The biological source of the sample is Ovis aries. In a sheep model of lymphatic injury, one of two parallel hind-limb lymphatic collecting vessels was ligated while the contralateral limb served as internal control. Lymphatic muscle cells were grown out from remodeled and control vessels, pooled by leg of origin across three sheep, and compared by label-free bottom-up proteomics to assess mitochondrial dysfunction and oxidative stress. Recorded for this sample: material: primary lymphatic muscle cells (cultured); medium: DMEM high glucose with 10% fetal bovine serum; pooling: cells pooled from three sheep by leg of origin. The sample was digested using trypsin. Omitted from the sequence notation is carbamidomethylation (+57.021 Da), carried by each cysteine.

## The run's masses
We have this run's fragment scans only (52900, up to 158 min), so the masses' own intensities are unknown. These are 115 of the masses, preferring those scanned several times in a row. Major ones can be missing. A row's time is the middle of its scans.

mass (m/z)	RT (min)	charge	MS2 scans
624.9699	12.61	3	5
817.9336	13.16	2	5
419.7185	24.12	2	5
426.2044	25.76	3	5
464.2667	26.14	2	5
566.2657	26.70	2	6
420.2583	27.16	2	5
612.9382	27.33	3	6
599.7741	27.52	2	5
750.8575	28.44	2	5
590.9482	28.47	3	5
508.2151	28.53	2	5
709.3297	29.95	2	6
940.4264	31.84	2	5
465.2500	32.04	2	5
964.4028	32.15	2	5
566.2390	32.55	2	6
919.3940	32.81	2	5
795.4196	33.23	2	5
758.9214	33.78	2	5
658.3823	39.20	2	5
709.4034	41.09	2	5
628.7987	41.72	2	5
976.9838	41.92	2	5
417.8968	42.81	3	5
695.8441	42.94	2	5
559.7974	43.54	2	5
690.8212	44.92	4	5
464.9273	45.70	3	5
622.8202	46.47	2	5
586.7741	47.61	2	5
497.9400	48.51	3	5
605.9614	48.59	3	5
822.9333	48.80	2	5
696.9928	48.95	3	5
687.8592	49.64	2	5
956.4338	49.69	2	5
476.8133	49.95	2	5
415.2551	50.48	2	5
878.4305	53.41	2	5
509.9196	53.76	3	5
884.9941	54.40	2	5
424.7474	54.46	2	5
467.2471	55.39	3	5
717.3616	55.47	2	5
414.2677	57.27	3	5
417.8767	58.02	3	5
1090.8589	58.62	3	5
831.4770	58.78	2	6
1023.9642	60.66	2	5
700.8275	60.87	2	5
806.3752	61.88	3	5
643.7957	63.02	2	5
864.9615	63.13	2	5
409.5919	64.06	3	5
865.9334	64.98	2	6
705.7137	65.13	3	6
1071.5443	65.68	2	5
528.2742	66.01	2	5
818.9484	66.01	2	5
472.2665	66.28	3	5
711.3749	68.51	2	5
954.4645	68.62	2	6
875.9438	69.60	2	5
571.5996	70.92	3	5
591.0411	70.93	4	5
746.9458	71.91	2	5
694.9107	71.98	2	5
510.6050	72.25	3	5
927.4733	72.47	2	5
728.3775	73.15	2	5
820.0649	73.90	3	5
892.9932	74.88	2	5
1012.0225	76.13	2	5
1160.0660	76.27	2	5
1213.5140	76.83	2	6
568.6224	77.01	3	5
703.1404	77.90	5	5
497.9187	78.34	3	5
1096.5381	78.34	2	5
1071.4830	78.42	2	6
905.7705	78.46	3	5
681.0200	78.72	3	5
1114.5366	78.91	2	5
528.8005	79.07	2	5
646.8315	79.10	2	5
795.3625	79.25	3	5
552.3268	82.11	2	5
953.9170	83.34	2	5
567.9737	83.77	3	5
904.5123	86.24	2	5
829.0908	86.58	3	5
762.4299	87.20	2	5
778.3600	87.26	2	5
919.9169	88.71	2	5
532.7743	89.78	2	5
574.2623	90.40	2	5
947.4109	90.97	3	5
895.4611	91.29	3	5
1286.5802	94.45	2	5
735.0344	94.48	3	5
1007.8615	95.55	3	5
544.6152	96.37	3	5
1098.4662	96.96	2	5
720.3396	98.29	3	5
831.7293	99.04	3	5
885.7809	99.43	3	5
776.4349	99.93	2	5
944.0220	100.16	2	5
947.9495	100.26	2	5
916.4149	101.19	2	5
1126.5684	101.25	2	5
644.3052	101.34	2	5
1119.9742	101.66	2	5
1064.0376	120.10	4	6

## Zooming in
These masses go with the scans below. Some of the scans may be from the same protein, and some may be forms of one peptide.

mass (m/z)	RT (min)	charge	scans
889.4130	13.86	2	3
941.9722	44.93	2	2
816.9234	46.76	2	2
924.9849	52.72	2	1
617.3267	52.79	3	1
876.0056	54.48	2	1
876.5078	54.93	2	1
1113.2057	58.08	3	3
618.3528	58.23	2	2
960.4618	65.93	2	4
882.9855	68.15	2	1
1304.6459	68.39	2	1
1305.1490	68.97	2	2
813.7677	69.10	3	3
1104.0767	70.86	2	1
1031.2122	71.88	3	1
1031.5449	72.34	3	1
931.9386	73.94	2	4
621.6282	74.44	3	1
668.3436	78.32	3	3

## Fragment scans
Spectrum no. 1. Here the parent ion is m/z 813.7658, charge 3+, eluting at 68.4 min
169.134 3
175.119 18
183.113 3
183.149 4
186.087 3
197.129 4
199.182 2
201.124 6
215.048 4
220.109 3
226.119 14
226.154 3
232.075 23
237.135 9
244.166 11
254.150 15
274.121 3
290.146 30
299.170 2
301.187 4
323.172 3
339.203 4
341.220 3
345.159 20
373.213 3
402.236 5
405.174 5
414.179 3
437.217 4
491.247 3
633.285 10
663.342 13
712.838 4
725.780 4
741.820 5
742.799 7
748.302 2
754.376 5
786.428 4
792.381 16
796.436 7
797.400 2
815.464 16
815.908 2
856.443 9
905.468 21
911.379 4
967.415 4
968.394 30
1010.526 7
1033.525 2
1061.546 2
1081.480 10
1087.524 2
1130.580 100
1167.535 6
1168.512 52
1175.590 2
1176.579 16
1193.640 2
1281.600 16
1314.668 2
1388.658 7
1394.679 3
Interpreted peaks: y1 175.119; y7-H2O^2+ 323.172; internal PQI 339.203; y7 663.342; y8 792.381; b9 796.436; y9 905.468; b11 1010.526; y10 1033.525; y11 1130.580
Interpretation: GAKPQGSLGVDISVPQIEGSISGSR - 0.90
Source protein: PDZ domain-containing protein (JEQ12_011133, A0A835ZU67)

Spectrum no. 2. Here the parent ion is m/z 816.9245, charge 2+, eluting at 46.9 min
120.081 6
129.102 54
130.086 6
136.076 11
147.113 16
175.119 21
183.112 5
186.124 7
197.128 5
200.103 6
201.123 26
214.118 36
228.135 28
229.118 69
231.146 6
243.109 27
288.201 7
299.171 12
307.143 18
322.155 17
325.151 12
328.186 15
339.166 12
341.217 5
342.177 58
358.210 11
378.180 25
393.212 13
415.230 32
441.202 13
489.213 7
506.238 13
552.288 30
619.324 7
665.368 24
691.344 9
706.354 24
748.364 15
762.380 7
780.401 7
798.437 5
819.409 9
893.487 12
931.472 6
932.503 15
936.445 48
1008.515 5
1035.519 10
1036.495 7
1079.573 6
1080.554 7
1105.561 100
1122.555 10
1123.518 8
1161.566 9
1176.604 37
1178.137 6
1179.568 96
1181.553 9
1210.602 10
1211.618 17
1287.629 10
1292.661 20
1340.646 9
Interpreted peaks: y1-H2O 129.102; y1-NH3 130.086; y1 147.113; y2-H2O 186.124; a2 201.123; b2 229.118; internal VQA 299.171; b3 328.186; y4 358.210; y5 415.230; y6 552.288; y7 665.368; internal PDIDIH 691.344; b14-NH3^2+ 706.354; y8-H2O 762.380; y8 780.401; y9 893.487; y10 1008.515; b10 1080.554; y11 1105.561; y12 1176.604; y13-NH3 1287.629
Interpretation: VEVQAPDIDIHGPGGK selected as M+1 - 0.99
Source protein: PDZ domain-containing protein (JEQ12_011133, A0A835ZU67)

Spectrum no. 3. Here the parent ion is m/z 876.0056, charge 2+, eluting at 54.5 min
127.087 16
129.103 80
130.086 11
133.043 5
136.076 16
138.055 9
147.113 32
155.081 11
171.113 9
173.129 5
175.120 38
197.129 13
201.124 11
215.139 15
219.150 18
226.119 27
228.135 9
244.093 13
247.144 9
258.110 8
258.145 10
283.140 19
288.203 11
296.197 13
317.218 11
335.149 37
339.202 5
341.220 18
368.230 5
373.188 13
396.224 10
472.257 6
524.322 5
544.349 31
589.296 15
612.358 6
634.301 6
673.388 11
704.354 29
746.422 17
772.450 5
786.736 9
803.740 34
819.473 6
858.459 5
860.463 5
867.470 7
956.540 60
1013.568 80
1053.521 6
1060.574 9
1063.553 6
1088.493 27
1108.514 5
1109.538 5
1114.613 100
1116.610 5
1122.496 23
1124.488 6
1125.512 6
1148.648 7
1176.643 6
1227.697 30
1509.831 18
Interpreted peaks: y1-H2O 129.103; y1-NH3 130.086; y1 147.113; internal GGL 228.135; internal EGG 244.093; internal GPQ 283.140; y3 317.218; internal PQI 339.202; internal GLGL 341.220; internal GPQI 396.224; b5 524.322; y6 544.349; y7 673.388; b16^2+ 746.422; y8 772.450; y17^2+ 819.473; y10 956.540; y11 1013.568; y12 1114.613; y13 1227.697; y16 1509.831
Interpretation: LKGPQITGPSVEGGLGLK - 0.99
Source protein: PDZ domain-containing protein (JEQ12_011133, A0A835ZU67)

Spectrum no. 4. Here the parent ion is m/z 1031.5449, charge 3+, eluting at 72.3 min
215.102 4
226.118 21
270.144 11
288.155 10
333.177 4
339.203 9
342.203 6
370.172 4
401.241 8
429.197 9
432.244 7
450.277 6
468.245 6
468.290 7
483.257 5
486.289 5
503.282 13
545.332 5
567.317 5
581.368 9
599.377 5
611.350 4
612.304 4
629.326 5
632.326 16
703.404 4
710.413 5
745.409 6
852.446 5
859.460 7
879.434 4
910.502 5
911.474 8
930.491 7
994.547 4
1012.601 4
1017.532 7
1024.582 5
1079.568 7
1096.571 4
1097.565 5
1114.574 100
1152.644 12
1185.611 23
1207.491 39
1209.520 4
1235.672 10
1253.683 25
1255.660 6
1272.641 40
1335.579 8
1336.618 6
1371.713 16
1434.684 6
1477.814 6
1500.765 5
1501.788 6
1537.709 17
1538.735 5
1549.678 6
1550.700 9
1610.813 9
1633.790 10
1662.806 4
Interpreted peaks: b3-NH3 226.118; y3 333.177; internal PQL 339.203; internal LEV 342.203; internal PSAN 370.172; internal EGLE 429.197; internal PQLE 468.245; internal PSANI 483.257; y5 503.282; internal PQLEV 567.317; b7 611.350; internal PSANIE 612.304; y6 632.326; b8 710.413; y7 745.409; b18-NH3^2+ 852.446; y8 859.460; b19^2+ 910.502; y18-NH3^2+ 911.474; y9 930.491; y10 1017.532; b12 1024.582; y11-H2O 1096.571; y11-H2O iso1 1097.565; y11 1114.574; b13 1152.644; y12 1185.611; b14-H2O 1235.672; b14 1253.683; y13 1272.641; y14 1371.713; y15 1500.765
Interpretation: GGKPGLTVGGSIQTPQLEVSAPSANIEGLEGK selected as M+1 - 0.98
Source protein: PDZ domain-containing protein (JEQ12_011133, A0A835ZU67)

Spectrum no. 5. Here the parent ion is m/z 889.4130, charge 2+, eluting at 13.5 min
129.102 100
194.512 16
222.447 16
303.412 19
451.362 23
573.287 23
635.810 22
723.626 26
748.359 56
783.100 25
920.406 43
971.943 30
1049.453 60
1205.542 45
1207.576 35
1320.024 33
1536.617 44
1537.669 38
Interpreted peaks: b5 573.287; y7 748.359; y9 920.406; y10 1049.453; y12 1205.542
Interpretation: LKSEDGVEGDAGETQSR - 0.90
Source protein: PDZ domain-containing protein (JEQ12_011133, A0A835ZU67)

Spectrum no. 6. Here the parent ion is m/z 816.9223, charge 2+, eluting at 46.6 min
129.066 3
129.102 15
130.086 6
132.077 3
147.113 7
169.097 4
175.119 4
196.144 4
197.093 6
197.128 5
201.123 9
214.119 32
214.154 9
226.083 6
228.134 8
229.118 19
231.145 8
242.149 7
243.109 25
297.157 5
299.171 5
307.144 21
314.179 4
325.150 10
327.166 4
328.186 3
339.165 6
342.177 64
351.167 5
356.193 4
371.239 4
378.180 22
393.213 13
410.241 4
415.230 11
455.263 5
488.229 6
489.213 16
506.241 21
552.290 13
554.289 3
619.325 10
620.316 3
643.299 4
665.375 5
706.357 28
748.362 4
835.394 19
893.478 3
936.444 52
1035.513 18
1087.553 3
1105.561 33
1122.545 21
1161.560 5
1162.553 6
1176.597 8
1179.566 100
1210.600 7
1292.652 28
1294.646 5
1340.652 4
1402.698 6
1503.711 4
Interpreted peaks: y1-H2O 129.102; y1-NH3 130.086; y1 147.113; a2 201.123; b2 229.118; b3 328.186; y5 415.230; y6 552.290; y7 665.375; y9 893.478; y11-H2O 1087.553; y11 1105.561; y12 1176.597
Interpretation: VEVQAPDIDIHGPGGK selected as M+1 - 0.98
Source protein: PDZ domain-containing protein (JEQ12_011133, A0A835ZU67)

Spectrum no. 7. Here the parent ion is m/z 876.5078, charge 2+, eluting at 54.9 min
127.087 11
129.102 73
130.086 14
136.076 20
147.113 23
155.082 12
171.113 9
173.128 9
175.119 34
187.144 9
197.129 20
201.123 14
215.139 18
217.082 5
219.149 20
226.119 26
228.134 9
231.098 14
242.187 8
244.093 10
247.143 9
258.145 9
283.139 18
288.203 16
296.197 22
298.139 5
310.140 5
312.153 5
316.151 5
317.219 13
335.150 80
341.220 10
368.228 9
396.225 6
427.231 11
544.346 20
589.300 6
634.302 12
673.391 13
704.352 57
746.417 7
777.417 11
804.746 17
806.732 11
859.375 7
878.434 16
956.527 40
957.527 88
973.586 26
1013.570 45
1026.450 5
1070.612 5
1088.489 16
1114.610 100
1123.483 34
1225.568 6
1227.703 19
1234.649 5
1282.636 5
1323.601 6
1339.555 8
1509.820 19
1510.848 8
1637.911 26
Interpreted peaks: y1-H2O 129.102; y1-NH3 130.086; y1 147.113; internal GGL 228.134; b2 242.187; internal EGG 244.093; internal GPQ 283.139; internal SVE-H2O 298.139; internal SVE 316.151; y3 317.219; internal GLGL 341.220; internal GPQI 396.225; y6 544.346; y7 673.391; b16^2+ 746.417; y10 956.527; y10 iso1 957.527; y11 1013.570; y12 1114.610; y13 1227.703; y16 1509.820; y17 1637.911
Interpretation: LKGPQITGPSVEGGLGLK selected as M+1 - 0.99
Source protein: PDZ domain-containing protein (JEQ12_011133, A0A835ZU67)

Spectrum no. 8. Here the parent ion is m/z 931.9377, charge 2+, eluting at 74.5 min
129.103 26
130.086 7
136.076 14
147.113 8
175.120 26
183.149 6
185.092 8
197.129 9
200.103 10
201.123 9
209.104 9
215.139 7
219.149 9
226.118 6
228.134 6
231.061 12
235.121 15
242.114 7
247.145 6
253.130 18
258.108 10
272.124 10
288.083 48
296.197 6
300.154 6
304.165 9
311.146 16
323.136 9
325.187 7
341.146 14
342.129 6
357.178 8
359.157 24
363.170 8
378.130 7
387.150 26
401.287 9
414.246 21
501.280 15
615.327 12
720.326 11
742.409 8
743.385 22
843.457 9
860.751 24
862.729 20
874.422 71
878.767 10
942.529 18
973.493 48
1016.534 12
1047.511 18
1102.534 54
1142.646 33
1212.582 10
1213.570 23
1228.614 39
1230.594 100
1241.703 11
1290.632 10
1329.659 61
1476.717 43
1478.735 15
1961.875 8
Interpreted peaks: y1 175.120; internal SP 185.092; internal VF-CO 219.149; internal VQ 228.134; b2 231.061; internal VF 247.145; internal QE 258.108; internal DGV 272.124; b3 288.083; internal GVF 304.165; internal VQE 357.178; a4 359.157; b4 387.150; y4 414.246; y5 501.280; y6 615.327; y7 743.385; y8 874.422; y9 973.493; y10 1102.534; y11-H2O 1212.582; y11-NH3 1213.570; y11 1230.594; y12 1329.659; y13 1476.717
Interpretation: DDGVFVQEVMQNSPAAR - 0.99
Source protein: PDZ domain-containing protein (JEQ12_011133, A0A835ZU67)

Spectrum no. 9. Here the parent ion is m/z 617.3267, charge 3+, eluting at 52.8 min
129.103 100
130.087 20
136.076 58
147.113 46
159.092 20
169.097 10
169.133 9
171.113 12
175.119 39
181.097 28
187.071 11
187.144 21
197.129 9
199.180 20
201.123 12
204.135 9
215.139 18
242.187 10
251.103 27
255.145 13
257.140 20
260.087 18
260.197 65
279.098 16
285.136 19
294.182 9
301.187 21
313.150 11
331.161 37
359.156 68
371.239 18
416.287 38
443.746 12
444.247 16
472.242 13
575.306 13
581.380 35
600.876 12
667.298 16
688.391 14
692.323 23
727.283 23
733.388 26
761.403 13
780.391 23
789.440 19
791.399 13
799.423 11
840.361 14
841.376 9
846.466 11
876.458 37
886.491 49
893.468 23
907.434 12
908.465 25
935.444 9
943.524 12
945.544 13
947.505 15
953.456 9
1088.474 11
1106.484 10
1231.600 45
Interpreted peaks: y1-H2O 129.103; y1-NH3 130.087; imm(Y) 136.076; y1 147.113; y2-H2O 242.187; y2 260.197; y8^2+ 443.746; y8^2+ iso1 444.247; y5 575.306; y6 688.391; b6 692.323; y7 789.440; b7 791.399; y8 886.491
Interpretation: VKGEYDVTAPTLEGELK selected as M+1 - 0.99
Source protein: PDZ domain-containing protein (JEQ12_011133, A0A835ZU67)

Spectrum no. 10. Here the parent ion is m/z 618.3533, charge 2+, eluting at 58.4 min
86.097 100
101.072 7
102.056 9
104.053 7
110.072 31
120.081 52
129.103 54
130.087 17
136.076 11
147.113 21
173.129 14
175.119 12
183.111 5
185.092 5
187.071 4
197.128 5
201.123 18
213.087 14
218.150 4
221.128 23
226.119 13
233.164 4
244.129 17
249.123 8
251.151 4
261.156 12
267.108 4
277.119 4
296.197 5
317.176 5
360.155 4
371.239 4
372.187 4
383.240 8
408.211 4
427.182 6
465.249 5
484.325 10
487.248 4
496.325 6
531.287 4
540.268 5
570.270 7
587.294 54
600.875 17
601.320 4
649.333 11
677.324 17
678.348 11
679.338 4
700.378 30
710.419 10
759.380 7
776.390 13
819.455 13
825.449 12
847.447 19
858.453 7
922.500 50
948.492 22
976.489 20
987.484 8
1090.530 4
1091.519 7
Interpreted peaks: imm(L/I) 86.097; imm(H) 110.072; y1-H2O 129.103; y1-NH3 130.087; y1 147.113; a2 173.129; b2-H2O 183.111; b2 201.123; b3-H2O 296.197; y3 383.240; internal PDVD 427.182; internal VDLH 465.249; y4 496.325; internal PDVDL 540.268; internal PDVDLH 677.324; y6 710.419; y7 825.449; y8 922.500
Interpretation: LSIPDVDLHVK - 0.99
Source protein: PDZ domain-containing protein (JEQ12_011133, A0A835ZU67)
Further peaks fit a co-eluting peptide: TFEVCDLPVR (2+), giving y1 175.119; b2 249.123; y3 371.239; y4 484.325; y6 759.380; y7 858.453

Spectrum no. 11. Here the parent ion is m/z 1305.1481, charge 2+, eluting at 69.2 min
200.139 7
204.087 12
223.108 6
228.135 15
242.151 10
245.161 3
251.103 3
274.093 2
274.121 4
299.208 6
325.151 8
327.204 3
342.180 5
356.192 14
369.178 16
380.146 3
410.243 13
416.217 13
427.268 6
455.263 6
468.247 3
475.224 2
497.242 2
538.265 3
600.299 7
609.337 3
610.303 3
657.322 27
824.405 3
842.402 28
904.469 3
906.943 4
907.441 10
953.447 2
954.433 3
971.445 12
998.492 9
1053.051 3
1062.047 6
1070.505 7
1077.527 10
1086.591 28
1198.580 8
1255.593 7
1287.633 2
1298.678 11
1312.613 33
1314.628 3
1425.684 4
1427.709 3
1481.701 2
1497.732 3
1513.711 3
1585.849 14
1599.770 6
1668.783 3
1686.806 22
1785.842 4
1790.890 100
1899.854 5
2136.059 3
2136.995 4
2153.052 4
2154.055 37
Interpreted peaks: a3 200.139; b3 228.135; internal IQ 242.151; b4 356.192; internal PGVD 369.178; y4 416.217; a5 427.268; b5 455.263; internal PGVDV 468.247; y6 600.299; b7 609.337; y7 657.322; y9-H2O 824.405; y9 842.402; y10-H2O 953.447; y10-NH3 954.433; y10 971.445; y11 1070.505; y24^2+ 1077.527; y13 1198.580; y14 1255.593; y15 1312.613; y16 1425.684; y18 1599.770; y19-H2O 1668.783; y19 1686.806; y20 1785.842; y24-H2O 2136.059; y24-NH3 2136.995; y24 2154.055
Interpretation: GGIQVPGVDVSSSLGGGAVEGQGPSPDGK selected as M+1 - 0.99
Source protein: PDZ domain-containing protein (JEQ12_011133, A0A835ZU67)

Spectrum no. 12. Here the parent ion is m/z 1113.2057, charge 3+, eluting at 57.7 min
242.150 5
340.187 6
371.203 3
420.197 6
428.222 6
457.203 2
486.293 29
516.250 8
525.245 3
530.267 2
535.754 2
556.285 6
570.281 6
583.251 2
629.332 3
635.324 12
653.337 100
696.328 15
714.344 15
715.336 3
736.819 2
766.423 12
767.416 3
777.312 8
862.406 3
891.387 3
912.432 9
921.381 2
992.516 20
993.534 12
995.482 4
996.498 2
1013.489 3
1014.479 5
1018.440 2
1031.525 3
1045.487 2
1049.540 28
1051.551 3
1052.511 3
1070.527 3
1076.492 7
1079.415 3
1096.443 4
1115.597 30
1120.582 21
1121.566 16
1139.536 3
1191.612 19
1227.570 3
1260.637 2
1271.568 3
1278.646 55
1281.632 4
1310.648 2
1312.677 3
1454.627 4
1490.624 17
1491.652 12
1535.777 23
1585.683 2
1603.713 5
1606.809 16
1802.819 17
Interpreted peaks: internal IQ 242.150; internal PEL 340.187; y3 371.203; internal PGAGH 420.197; y4 428.222; internal PSGSGA 457.203; y6 556.285; b7 570.281; y7-H2O 635.324; y7 653.337; b9-H2O 696.328; b9 714.344; y8 766.423; b11 912.432; y10 992.516; b12-H2O 995.482; b12 1013.489; y11-H2O 1031.525; y11 1049.540; b13-H2O 1052.511; b13 1070.527; y12 1120.582; b14-H2O 1139.536; y13 1191.612; y14-H2O 1260.637; y14 1278.646; b17 1490.624; y17 1535.777; b18 1603.713; y18 1606.809; b20 1802.819
Interpretation: LPSGSGAGSPTTGSSMDIQAGSISAAGPELPGAGHSK - 0.99
Source protein: PDZ domain-containing protein (JEQ12_011133, A0A835ZU67)

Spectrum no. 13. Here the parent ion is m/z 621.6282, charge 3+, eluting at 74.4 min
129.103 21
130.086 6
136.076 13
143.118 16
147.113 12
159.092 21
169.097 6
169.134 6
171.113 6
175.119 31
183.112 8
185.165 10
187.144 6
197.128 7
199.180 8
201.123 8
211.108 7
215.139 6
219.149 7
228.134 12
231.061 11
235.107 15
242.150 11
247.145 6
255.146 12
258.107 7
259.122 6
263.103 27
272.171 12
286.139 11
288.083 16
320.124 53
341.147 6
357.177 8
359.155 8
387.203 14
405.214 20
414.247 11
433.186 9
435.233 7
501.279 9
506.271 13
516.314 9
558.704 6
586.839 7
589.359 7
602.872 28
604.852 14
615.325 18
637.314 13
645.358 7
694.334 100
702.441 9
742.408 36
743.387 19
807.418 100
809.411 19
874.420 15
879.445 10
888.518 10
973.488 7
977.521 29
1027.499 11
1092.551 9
The same neutral mass as scan 8, at another charge and at about the same time. Shared peaks include that scan's b3, y1, y4, y5, y6, y7, y8 and y9.
Interpreted peaks: y1 175.119; b2 231.061; b3 288.083; y4 414.247; y5 501.279; y6 615.325; y7 743.387; y8 874.420; y9 973.488
Interpretation: DDGVFVQEVMQNSPAAR - 0.90
Source protein: PDZ domain-containing protein (JEQ12_011133, A0A835ZU67)

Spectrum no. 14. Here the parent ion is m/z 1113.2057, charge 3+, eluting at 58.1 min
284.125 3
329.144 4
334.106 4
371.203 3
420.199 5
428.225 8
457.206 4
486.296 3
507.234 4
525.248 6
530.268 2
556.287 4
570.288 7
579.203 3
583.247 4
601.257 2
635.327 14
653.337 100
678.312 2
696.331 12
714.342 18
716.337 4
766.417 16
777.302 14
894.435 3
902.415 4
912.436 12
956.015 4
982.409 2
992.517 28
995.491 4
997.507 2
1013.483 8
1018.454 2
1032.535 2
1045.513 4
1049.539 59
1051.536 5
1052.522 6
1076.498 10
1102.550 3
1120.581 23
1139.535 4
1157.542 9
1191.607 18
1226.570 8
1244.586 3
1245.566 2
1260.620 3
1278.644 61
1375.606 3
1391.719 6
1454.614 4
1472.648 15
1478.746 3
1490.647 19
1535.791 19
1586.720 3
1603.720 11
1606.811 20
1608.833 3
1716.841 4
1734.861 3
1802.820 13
The same precursor as scan 12 and at about the same time. Shared peaks include scan 12's y8, y10, y11, y12, y13, y14, y17 and y18.
Interpreted peaks: internal GPE 284.125; internal PSGS 329.144; internal SMD 334.106; y3 371.203; internal PGAGH 420.199; y4 428.225; internal PSGSGA 457.206; internal PGAGHS 507.234; y6 556.287; b7 570.288; y7-H2O 635.327; y7 653.337; b9-H2O 696.331; b9 714.342; y8 766.417; b11-H2O 894.435; b11 912.436; y10 992.517; b12-H2O 995.491; b12 1013.483; y11 1049.539; b13-H2O 1052.522; y12-H2O 1102.550; y12 1120.581; b14-H2O 1139.535; b14 1157.542; y13 1191.607; b15-H2O 1226.570; b15 1244.586; y14-H2O 1260.620; y14 1278.644; b16 1375.606; y15 1391.719; b17-H2O 1472.648; y16 1478.746; b17 1490.647; y17 1535.791; b18 1603.720; y18 1606.811; y19-H2O 1716.841; y19 1734.861; b20 1802.820
Interpretation: LPSGSGAGSPTTGSSMDIQAGSISAAGPELPGAGHSK - 0.98
Source protein: PDZ domain-containing protein (JEQ12_011133, A0A835ZU67)

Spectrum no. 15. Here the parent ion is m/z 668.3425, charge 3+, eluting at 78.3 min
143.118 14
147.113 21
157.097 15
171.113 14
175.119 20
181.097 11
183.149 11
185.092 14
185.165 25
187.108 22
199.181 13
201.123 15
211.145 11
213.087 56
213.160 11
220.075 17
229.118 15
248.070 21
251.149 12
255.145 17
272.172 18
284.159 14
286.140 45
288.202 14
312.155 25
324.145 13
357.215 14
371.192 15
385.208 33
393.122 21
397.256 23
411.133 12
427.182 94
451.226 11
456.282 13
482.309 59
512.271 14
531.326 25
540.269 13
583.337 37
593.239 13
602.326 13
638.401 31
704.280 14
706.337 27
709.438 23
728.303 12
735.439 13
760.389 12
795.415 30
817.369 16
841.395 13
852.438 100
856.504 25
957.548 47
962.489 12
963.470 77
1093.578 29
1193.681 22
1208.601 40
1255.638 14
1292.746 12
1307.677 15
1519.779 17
Interpreted peaks: y1 147.113; b2 157.097; internal GID 286.140; internal DVP 312.155; a4 357.215; b4 385.208; y3 397.256; internal DVPD 427.182; internal PDVDI 540.269; y4 583.337; y7 852.438; y8-H2O 962.489; y8-NH3 963.470; y9 1093.578; y11 1307.677
Interpretation: VGIDVPDVDIQGPDWHLK - 0.90
Source protein: PDZ domain-containing protein (JEQ12_011133, A0A835ZU67)

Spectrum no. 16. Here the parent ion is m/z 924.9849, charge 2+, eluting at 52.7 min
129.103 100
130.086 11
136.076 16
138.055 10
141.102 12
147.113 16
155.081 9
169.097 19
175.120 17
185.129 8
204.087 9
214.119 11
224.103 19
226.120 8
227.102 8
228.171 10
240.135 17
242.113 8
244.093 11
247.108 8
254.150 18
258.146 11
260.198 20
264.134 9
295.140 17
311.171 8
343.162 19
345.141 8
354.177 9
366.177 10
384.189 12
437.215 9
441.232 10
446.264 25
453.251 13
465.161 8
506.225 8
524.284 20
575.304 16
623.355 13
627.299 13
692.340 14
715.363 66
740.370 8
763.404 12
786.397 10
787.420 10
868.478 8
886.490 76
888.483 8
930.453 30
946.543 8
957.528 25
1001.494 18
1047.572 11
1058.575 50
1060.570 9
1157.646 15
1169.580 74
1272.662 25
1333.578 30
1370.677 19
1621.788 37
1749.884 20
Interpreted peaks: y1-H2O 129.103; y1-NH3 130.086; imm(Y) 136.076; y1 147.113; b2 228.171; y2 260.198; internal PTLE 441.232; y4 446.264; internal GEYD 465.161; y5 575.304; internal PTLEGE 627.299; y8-H2O 868.478; y8 886.490; y9 957.528; y10 1058.575; y11 1157.646; y12 1272.662; y15 1621.788; y16 1749.884
Interpretation: VKGEYDVTAPTLEGELK - 0.99
Source protein: PDZ domain-containing protein (JEQ12_011133, A0A835ZU67)
Further peaks fit a co-eluting peptide: LASVPAGGAVAVSAAPGSAAPAAGSAPAAAEEK (3+), giving b2 185.129; y7 715.363; y8 786.397; y10 930.453; y11 1001.494; y13 1169.580

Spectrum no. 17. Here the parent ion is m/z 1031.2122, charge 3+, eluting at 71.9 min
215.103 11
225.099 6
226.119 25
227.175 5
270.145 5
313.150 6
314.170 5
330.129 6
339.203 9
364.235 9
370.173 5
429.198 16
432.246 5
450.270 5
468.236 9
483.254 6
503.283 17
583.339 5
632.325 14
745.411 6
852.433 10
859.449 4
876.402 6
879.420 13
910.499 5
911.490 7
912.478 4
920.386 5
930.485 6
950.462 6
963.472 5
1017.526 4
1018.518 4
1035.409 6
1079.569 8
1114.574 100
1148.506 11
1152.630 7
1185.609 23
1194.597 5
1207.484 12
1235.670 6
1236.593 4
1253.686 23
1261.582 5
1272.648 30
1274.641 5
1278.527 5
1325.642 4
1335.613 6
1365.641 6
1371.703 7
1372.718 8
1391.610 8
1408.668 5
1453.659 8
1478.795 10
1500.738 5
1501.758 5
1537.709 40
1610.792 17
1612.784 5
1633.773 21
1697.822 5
Interpreted peaks: b3-NH3 226.119; internal PQL 339.203; internal PSAN 370.173; internal EGLE 429.198; internal PSANI 483.254; y5 503.283; y6 632.325; y7 745.411; y8 859.449; b19^2+ 910.499; b11 911.490; y9-H2O 912.478; y9 930.485; y10 1017.526; y11 1114.574; b13 1152.630; y12 1185.609; b14-H2O 1235.670; b14 1253.686; y13 1272.648; y14 1371.703; b16 1478.795; y15 1500.738
Interpretation: GGKPGLTVGGSIQTPQLEVSAPSANIEGLEGK - 0.90
Source protein: PDZ domain-containing protein (JEQ12_011133, A0A835ZU67)
Further peaks fit a co-eluting peptide: IIHSPLTICFPEYTGANK (2+), giving b2 227.175; b3 364.235; y8 879.420; y14 1610.792; y15 1697.822

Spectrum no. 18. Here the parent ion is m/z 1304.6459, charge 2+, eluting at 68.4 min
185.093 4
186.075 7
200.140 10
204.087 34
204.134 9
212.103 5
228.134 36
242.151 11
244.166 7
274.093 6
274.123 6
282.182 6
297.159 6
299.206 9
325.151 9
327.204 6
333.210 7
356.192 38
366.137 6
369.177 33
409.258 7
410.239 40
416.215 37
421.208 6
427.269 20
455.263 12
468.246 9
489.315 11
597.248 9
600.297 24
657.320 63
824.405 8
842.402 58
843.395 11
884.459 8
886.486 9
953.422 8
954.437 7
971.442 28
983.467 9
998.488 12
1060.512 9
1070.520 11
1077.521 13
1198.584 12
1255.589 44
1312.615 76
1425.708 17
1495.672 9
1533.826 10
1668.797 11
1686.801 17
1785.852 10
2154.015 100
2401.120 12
Interpreted peaks: internal PS 185.093; a3 200.140; y2 204.134; b3 228.134; internal IQ 242.151; b4 356.192; internal PGVD 369.177; y4 416.215; a5 427.269; b5 455.263; internal PGVDV 468.246; y6 600.297; y7 657.320; y9 842.402; y10-H2O 953.422; y10 971.442; y11 1070.520; y24^2+ 1077.521; y13 1198.584; y14 1255.589; y15 1312.615; y16 1425.708; y19-H2O 1668.797; y19 1686.801; y20 1785.852; y24 2154.015
Interpretation: GGIQVPGVDVSSSLGGGAVEGQGPSPDGK - 0.99
Source protein: PDZ domain-containing protein (JEQ12_011133, A0A835ZU67)

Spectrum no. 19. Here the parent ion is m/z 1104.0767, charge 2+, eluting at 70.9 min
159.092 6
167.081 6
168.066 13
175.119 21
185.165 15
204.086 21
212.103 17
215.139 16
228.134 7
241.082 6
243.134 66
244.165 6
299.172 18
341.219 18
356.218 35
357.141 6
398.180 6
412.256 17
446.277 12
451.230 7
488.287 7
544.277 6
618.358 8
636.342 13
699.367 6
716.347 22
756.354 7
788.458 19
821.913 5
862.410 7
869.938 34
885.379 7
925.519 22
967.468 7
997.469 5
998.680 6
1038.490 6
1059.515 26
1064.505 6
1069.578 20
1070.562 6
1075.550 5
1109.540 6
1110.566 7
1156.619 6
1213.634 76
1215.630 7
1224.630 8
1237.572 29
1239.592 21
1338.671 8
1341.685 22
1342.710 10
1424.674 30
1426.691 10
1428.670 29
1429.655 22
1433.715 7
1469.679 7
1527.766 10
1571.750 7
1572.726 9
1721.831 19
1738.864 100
Interpreted peaks: imm(W) 159.092; y1 175.119; internal PN 212.103; a2 215.139; b2 243.134; b3 356.218; internal PNW 398.180; y5 618.358; y7 788.458; y16^2+ 869.938; y8 925.519; y10 1069.578; y11 1156.619; y12 1213.634; y13 1341.685; y14 1527.766; y16-NH3 1721.831; y16 1738.864
Interpretation: ELLLPNWQGSGSHGLTITQR - 0.99
Source protein: PDZ domain-containing protein (JEQ12_011133, A0A835ZU67)

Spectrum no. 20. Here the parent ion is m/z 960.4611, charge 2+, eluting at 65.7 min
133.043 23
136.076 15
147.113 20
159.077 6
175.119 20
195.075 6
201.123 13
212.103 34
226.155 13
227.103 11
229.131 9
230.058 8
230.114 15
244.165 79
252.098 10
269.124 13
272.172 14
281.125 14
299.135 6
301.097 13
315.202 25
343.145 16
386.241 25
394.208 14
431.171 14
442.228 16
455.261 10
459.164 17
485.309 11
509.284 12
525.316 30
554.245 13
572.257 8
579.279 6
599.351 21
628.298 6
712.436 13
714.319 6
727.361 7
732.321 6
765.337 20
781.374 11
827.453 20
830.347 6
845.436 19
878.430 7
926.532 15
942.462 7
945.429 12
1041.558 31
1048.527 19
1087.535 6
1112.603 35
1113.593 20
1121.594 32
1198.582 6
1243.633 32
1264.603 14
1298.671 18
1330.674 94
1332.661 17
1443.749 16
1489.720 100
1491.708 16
Interpreted peaks: imm(C(cam)) 133.043; y1 147.113; internal GT 159.077; internal SI 201.123; b3-H2O 212.103; y2-H2O 226.155; b3 230.114; y2 244.165; y3 315.202; y4 386.241; internal VDLN 442.228; y9-NH3^2+ 455.261; b5-H2O 459.164; y5 485.309; y6 599.351; y7 712.436; y9 926.532; y10 1041.558; y11 1112.603; y12 1243.633; y13 1330.674; y14 1443.749
Interpretation: AGTCSISMADVDLNVAAPK - 0.99
Source protein: PDZ domain-containing protein (JEQ12_011133, A0A835ZU67)
Further peaks fit a co-eluting peptide: NPGYPQSEGLLGECMIR (2+), giving y1 175.119; b3 269.124; y6 765.337; y9 1048.527; y11 1264.603; y13 1489.720

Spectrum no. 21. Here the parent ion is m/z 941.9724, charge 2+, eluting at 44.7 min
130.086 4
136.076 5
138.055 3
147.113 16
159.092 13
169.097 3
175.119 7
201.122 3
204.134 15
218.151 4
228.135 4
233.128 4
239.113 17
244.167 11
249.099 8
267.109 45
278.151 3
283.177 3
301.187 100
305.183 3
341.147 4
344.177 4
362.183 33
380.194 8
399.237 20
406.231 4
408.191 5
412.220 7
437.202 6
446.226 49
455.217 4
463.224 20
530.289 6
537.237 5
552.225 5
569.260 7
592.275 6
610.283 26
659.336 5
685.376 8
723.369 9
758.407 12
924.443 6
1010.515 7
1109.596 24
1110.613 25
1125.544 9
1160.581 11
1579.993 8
Interpreted peaks: y1-NH3 130.086; y1 147.113; internal IS 201.122; y2 204.134; a2 239.113; b2-H2O 249.099; b2 267.109; y3-H2O 283.177; y3 301.187; b3-H2O 362.183; b3 380.194; y4-NH3 412.220; y5 530.289; b5-H2O 592.275; b5 610.283; y6 659.336; b6 723.369; y7 758.407; b9 1010.515; b10 1125.544; y11 1160.581
Interpretation: HELTEISTVDVETQPGK - 0.99
Source protein: PDZ domain-containing protein (JEQ12_011133, A0A835ZU67)

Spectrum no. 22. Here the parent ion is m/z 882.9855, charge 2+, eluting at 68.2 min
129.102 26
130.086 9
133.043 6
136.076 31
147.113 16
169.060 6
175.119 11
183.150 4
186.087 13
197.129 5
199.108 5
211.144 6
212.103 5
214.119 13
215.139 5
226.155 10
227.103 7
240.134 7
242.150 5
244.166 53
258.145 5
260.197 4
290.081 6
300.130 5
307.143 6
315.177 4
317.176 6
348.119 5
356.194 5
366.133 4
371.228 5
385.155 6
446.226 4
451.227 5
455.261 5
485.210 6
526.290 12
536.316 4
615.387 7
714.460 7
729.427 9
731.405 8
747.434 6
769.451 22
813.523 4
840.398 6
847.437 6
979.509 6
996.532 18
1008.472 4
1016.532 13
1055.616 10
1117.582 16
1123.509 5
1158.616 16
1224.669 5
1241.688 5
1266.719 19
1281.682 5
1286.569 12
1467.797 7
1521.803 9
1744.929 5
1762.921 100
Interpreted peaks: y1-H2O 129.102; y1-NH3 130.086; y1 147.113; b2 214.119; y2 260.197; y6 615.387; y8 729.427; y11 1055.616; y13 1266.719
Interpretation: VNVDAPNVNIGGLAGNLK - 0.90
Source protein: PDZ domain-containing protein (JEQ12_011133, A0A835ZU67)

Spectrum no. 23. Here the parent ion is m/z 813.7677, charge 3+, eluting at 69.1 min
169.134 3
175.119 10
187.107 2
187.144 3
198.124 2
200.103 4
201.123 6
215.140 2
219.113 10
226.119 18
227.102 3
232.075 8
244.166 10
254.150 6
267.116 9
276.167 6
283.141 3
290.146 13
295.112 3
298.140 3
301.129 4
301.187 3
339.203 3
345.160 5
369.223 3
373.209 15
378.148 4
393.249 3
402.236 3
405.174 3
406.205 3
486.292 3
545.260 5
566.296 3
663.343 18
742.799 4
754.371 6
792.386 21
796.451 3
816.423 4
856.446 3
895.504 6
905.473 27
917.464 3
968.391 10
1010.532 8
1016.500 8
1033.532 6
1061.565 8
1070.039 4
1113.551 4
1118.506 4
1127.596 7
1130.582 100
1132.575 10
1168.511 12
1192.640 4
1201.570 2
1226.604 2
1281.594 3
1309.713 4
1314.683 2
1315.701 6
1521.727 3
Same precursor as scan 1. Shared peaks include scan 1's b11, y1, y7, y8, y9, y10 and y11.
Interpreted peaks: y1 175.119; internal SV 187.107; internal PQ-CO 198.124; internal SL 201.123; internal PQ 226.119; internal PQG 283.141; internal PQI 339.203; y4 406.205; y7 663.343; y8 792.386; b10 895.504; y9 905.473; b11 1010.532; y10-NH3 1016.500; y10 1033.532; y11-NH3 1113.551; y11 1130.582; b13-H2O 1192.640; b14 1309.713
Interpretation: GAKPQGSLGVDISVPQIEGSISGSR - 0.90
Source protein: PDZ domain-containing protein (JEQ12_011133, A0A835ZU67)

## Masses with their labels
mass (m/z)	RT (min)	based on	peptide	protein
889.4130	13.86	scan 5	LKSEDGVEGDAGETQSR	PDZ domain-containing protein (A0A835ZU67)
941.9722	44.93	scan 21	HELTEISTVDVETQPGK	PDZ domain-containing protein (A0A835ZU67)
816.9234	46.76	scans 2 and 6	VEVQAPDIDIHGPGGK selected as M+1	PDZ domain-containing protein (A0A835ZU67)
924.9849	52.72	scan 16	VKGEYDVTAPTLEGELK	PDZ domain-containing protein (A0A835ZU67)
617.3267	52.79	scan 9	VKGEYDVTAPTLEGELK selected as M+1	PDZ domain-containing protein (A0A835ZU67)
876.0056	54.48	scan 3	LKGPQITGPSVEGGLGLK	PDZ domain-containing protein (A0A835ZU67)
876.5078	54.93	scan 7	LKGPQITGPSVEGGLGLK selected as M+1	PDZ domain-containing protein (A0A835ZU67)
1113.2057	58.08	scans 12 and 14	LPSGSGAGSPTTGSSMDIQAGSISAAGPELPGAGHSK	PDZ domain-containing protein (A0A835ZU67)
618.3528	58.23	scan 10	LSIPDVDLHVK	PDZ domain-containing protein (A0A835ZU67)
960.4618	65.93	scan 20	AGTCSISMADVDLNVAAPK	PDZ domain-containing protein (A0A835ZU67)
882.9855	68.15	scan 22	VNVDAPNVNIGGLAGNLK	PDZ domain-containing protein (A0A835ZU67)
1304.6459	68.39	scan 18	GGIQVPGVDVSSSLGGGAVEGQGPSPDGK	PDZ domain-containing protein (A0A835ZU67)
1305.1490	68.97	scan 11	GGIQVPGVDVSSSLGGGAVEGQGPSPDGK selected as M+1	PDZ domain-containing protein (A0A835ZU67)
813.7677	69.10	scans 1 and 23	GAKPQGSLGVDISVPQIEGSISGSR	PDZ domain-containing protein (A0A835ZU67)
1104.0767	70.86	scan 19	ELLLPNWQGSGSHGLTITQR	PDZ domain-containing protein (A0A835ZU67)
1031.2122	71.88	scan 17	GGKPGLTVGGSIQTPQLEVSAPSANIEGLEGK	PDZ domain-containing protein (A0A835ZU67)
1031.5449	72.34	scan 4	GGKPGLTVGGSIQTPQLEVSAPSANIEGLEGK selected as M+1	PDZ domain-containing protein (A0A835ZU67)
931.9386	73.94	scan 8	DDGVFVQEVMQNSPAAR	PDZ domain-containing protein (A0A835ZU67)
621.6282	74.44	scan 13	DDGVFVQEVMQNSPAAR	PDZ domain-containing protein (A0A835ZU67)
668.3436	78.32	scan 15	VGIDVPDVDIQGPDWHLK	PDZ domain-containing protein (A0A835ZU67)

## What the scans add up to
- Scans 1, 2, 3, 4, 5, 6, 7, 8, 9, 10, 11, 12, 13, 14, 15, 16, 17, 18, 19, 20, 21, 22 and 23: 15 peptides of PDZ domain-containing protein (JEQ12_011133, A0A835ZU67). These scans cover residues 54-90, 178-194, 232-248, 253-289, 317-345, 384-474, 610-628, 710-727, 743-753, 757-773 and 777-794 of its 5933 residues.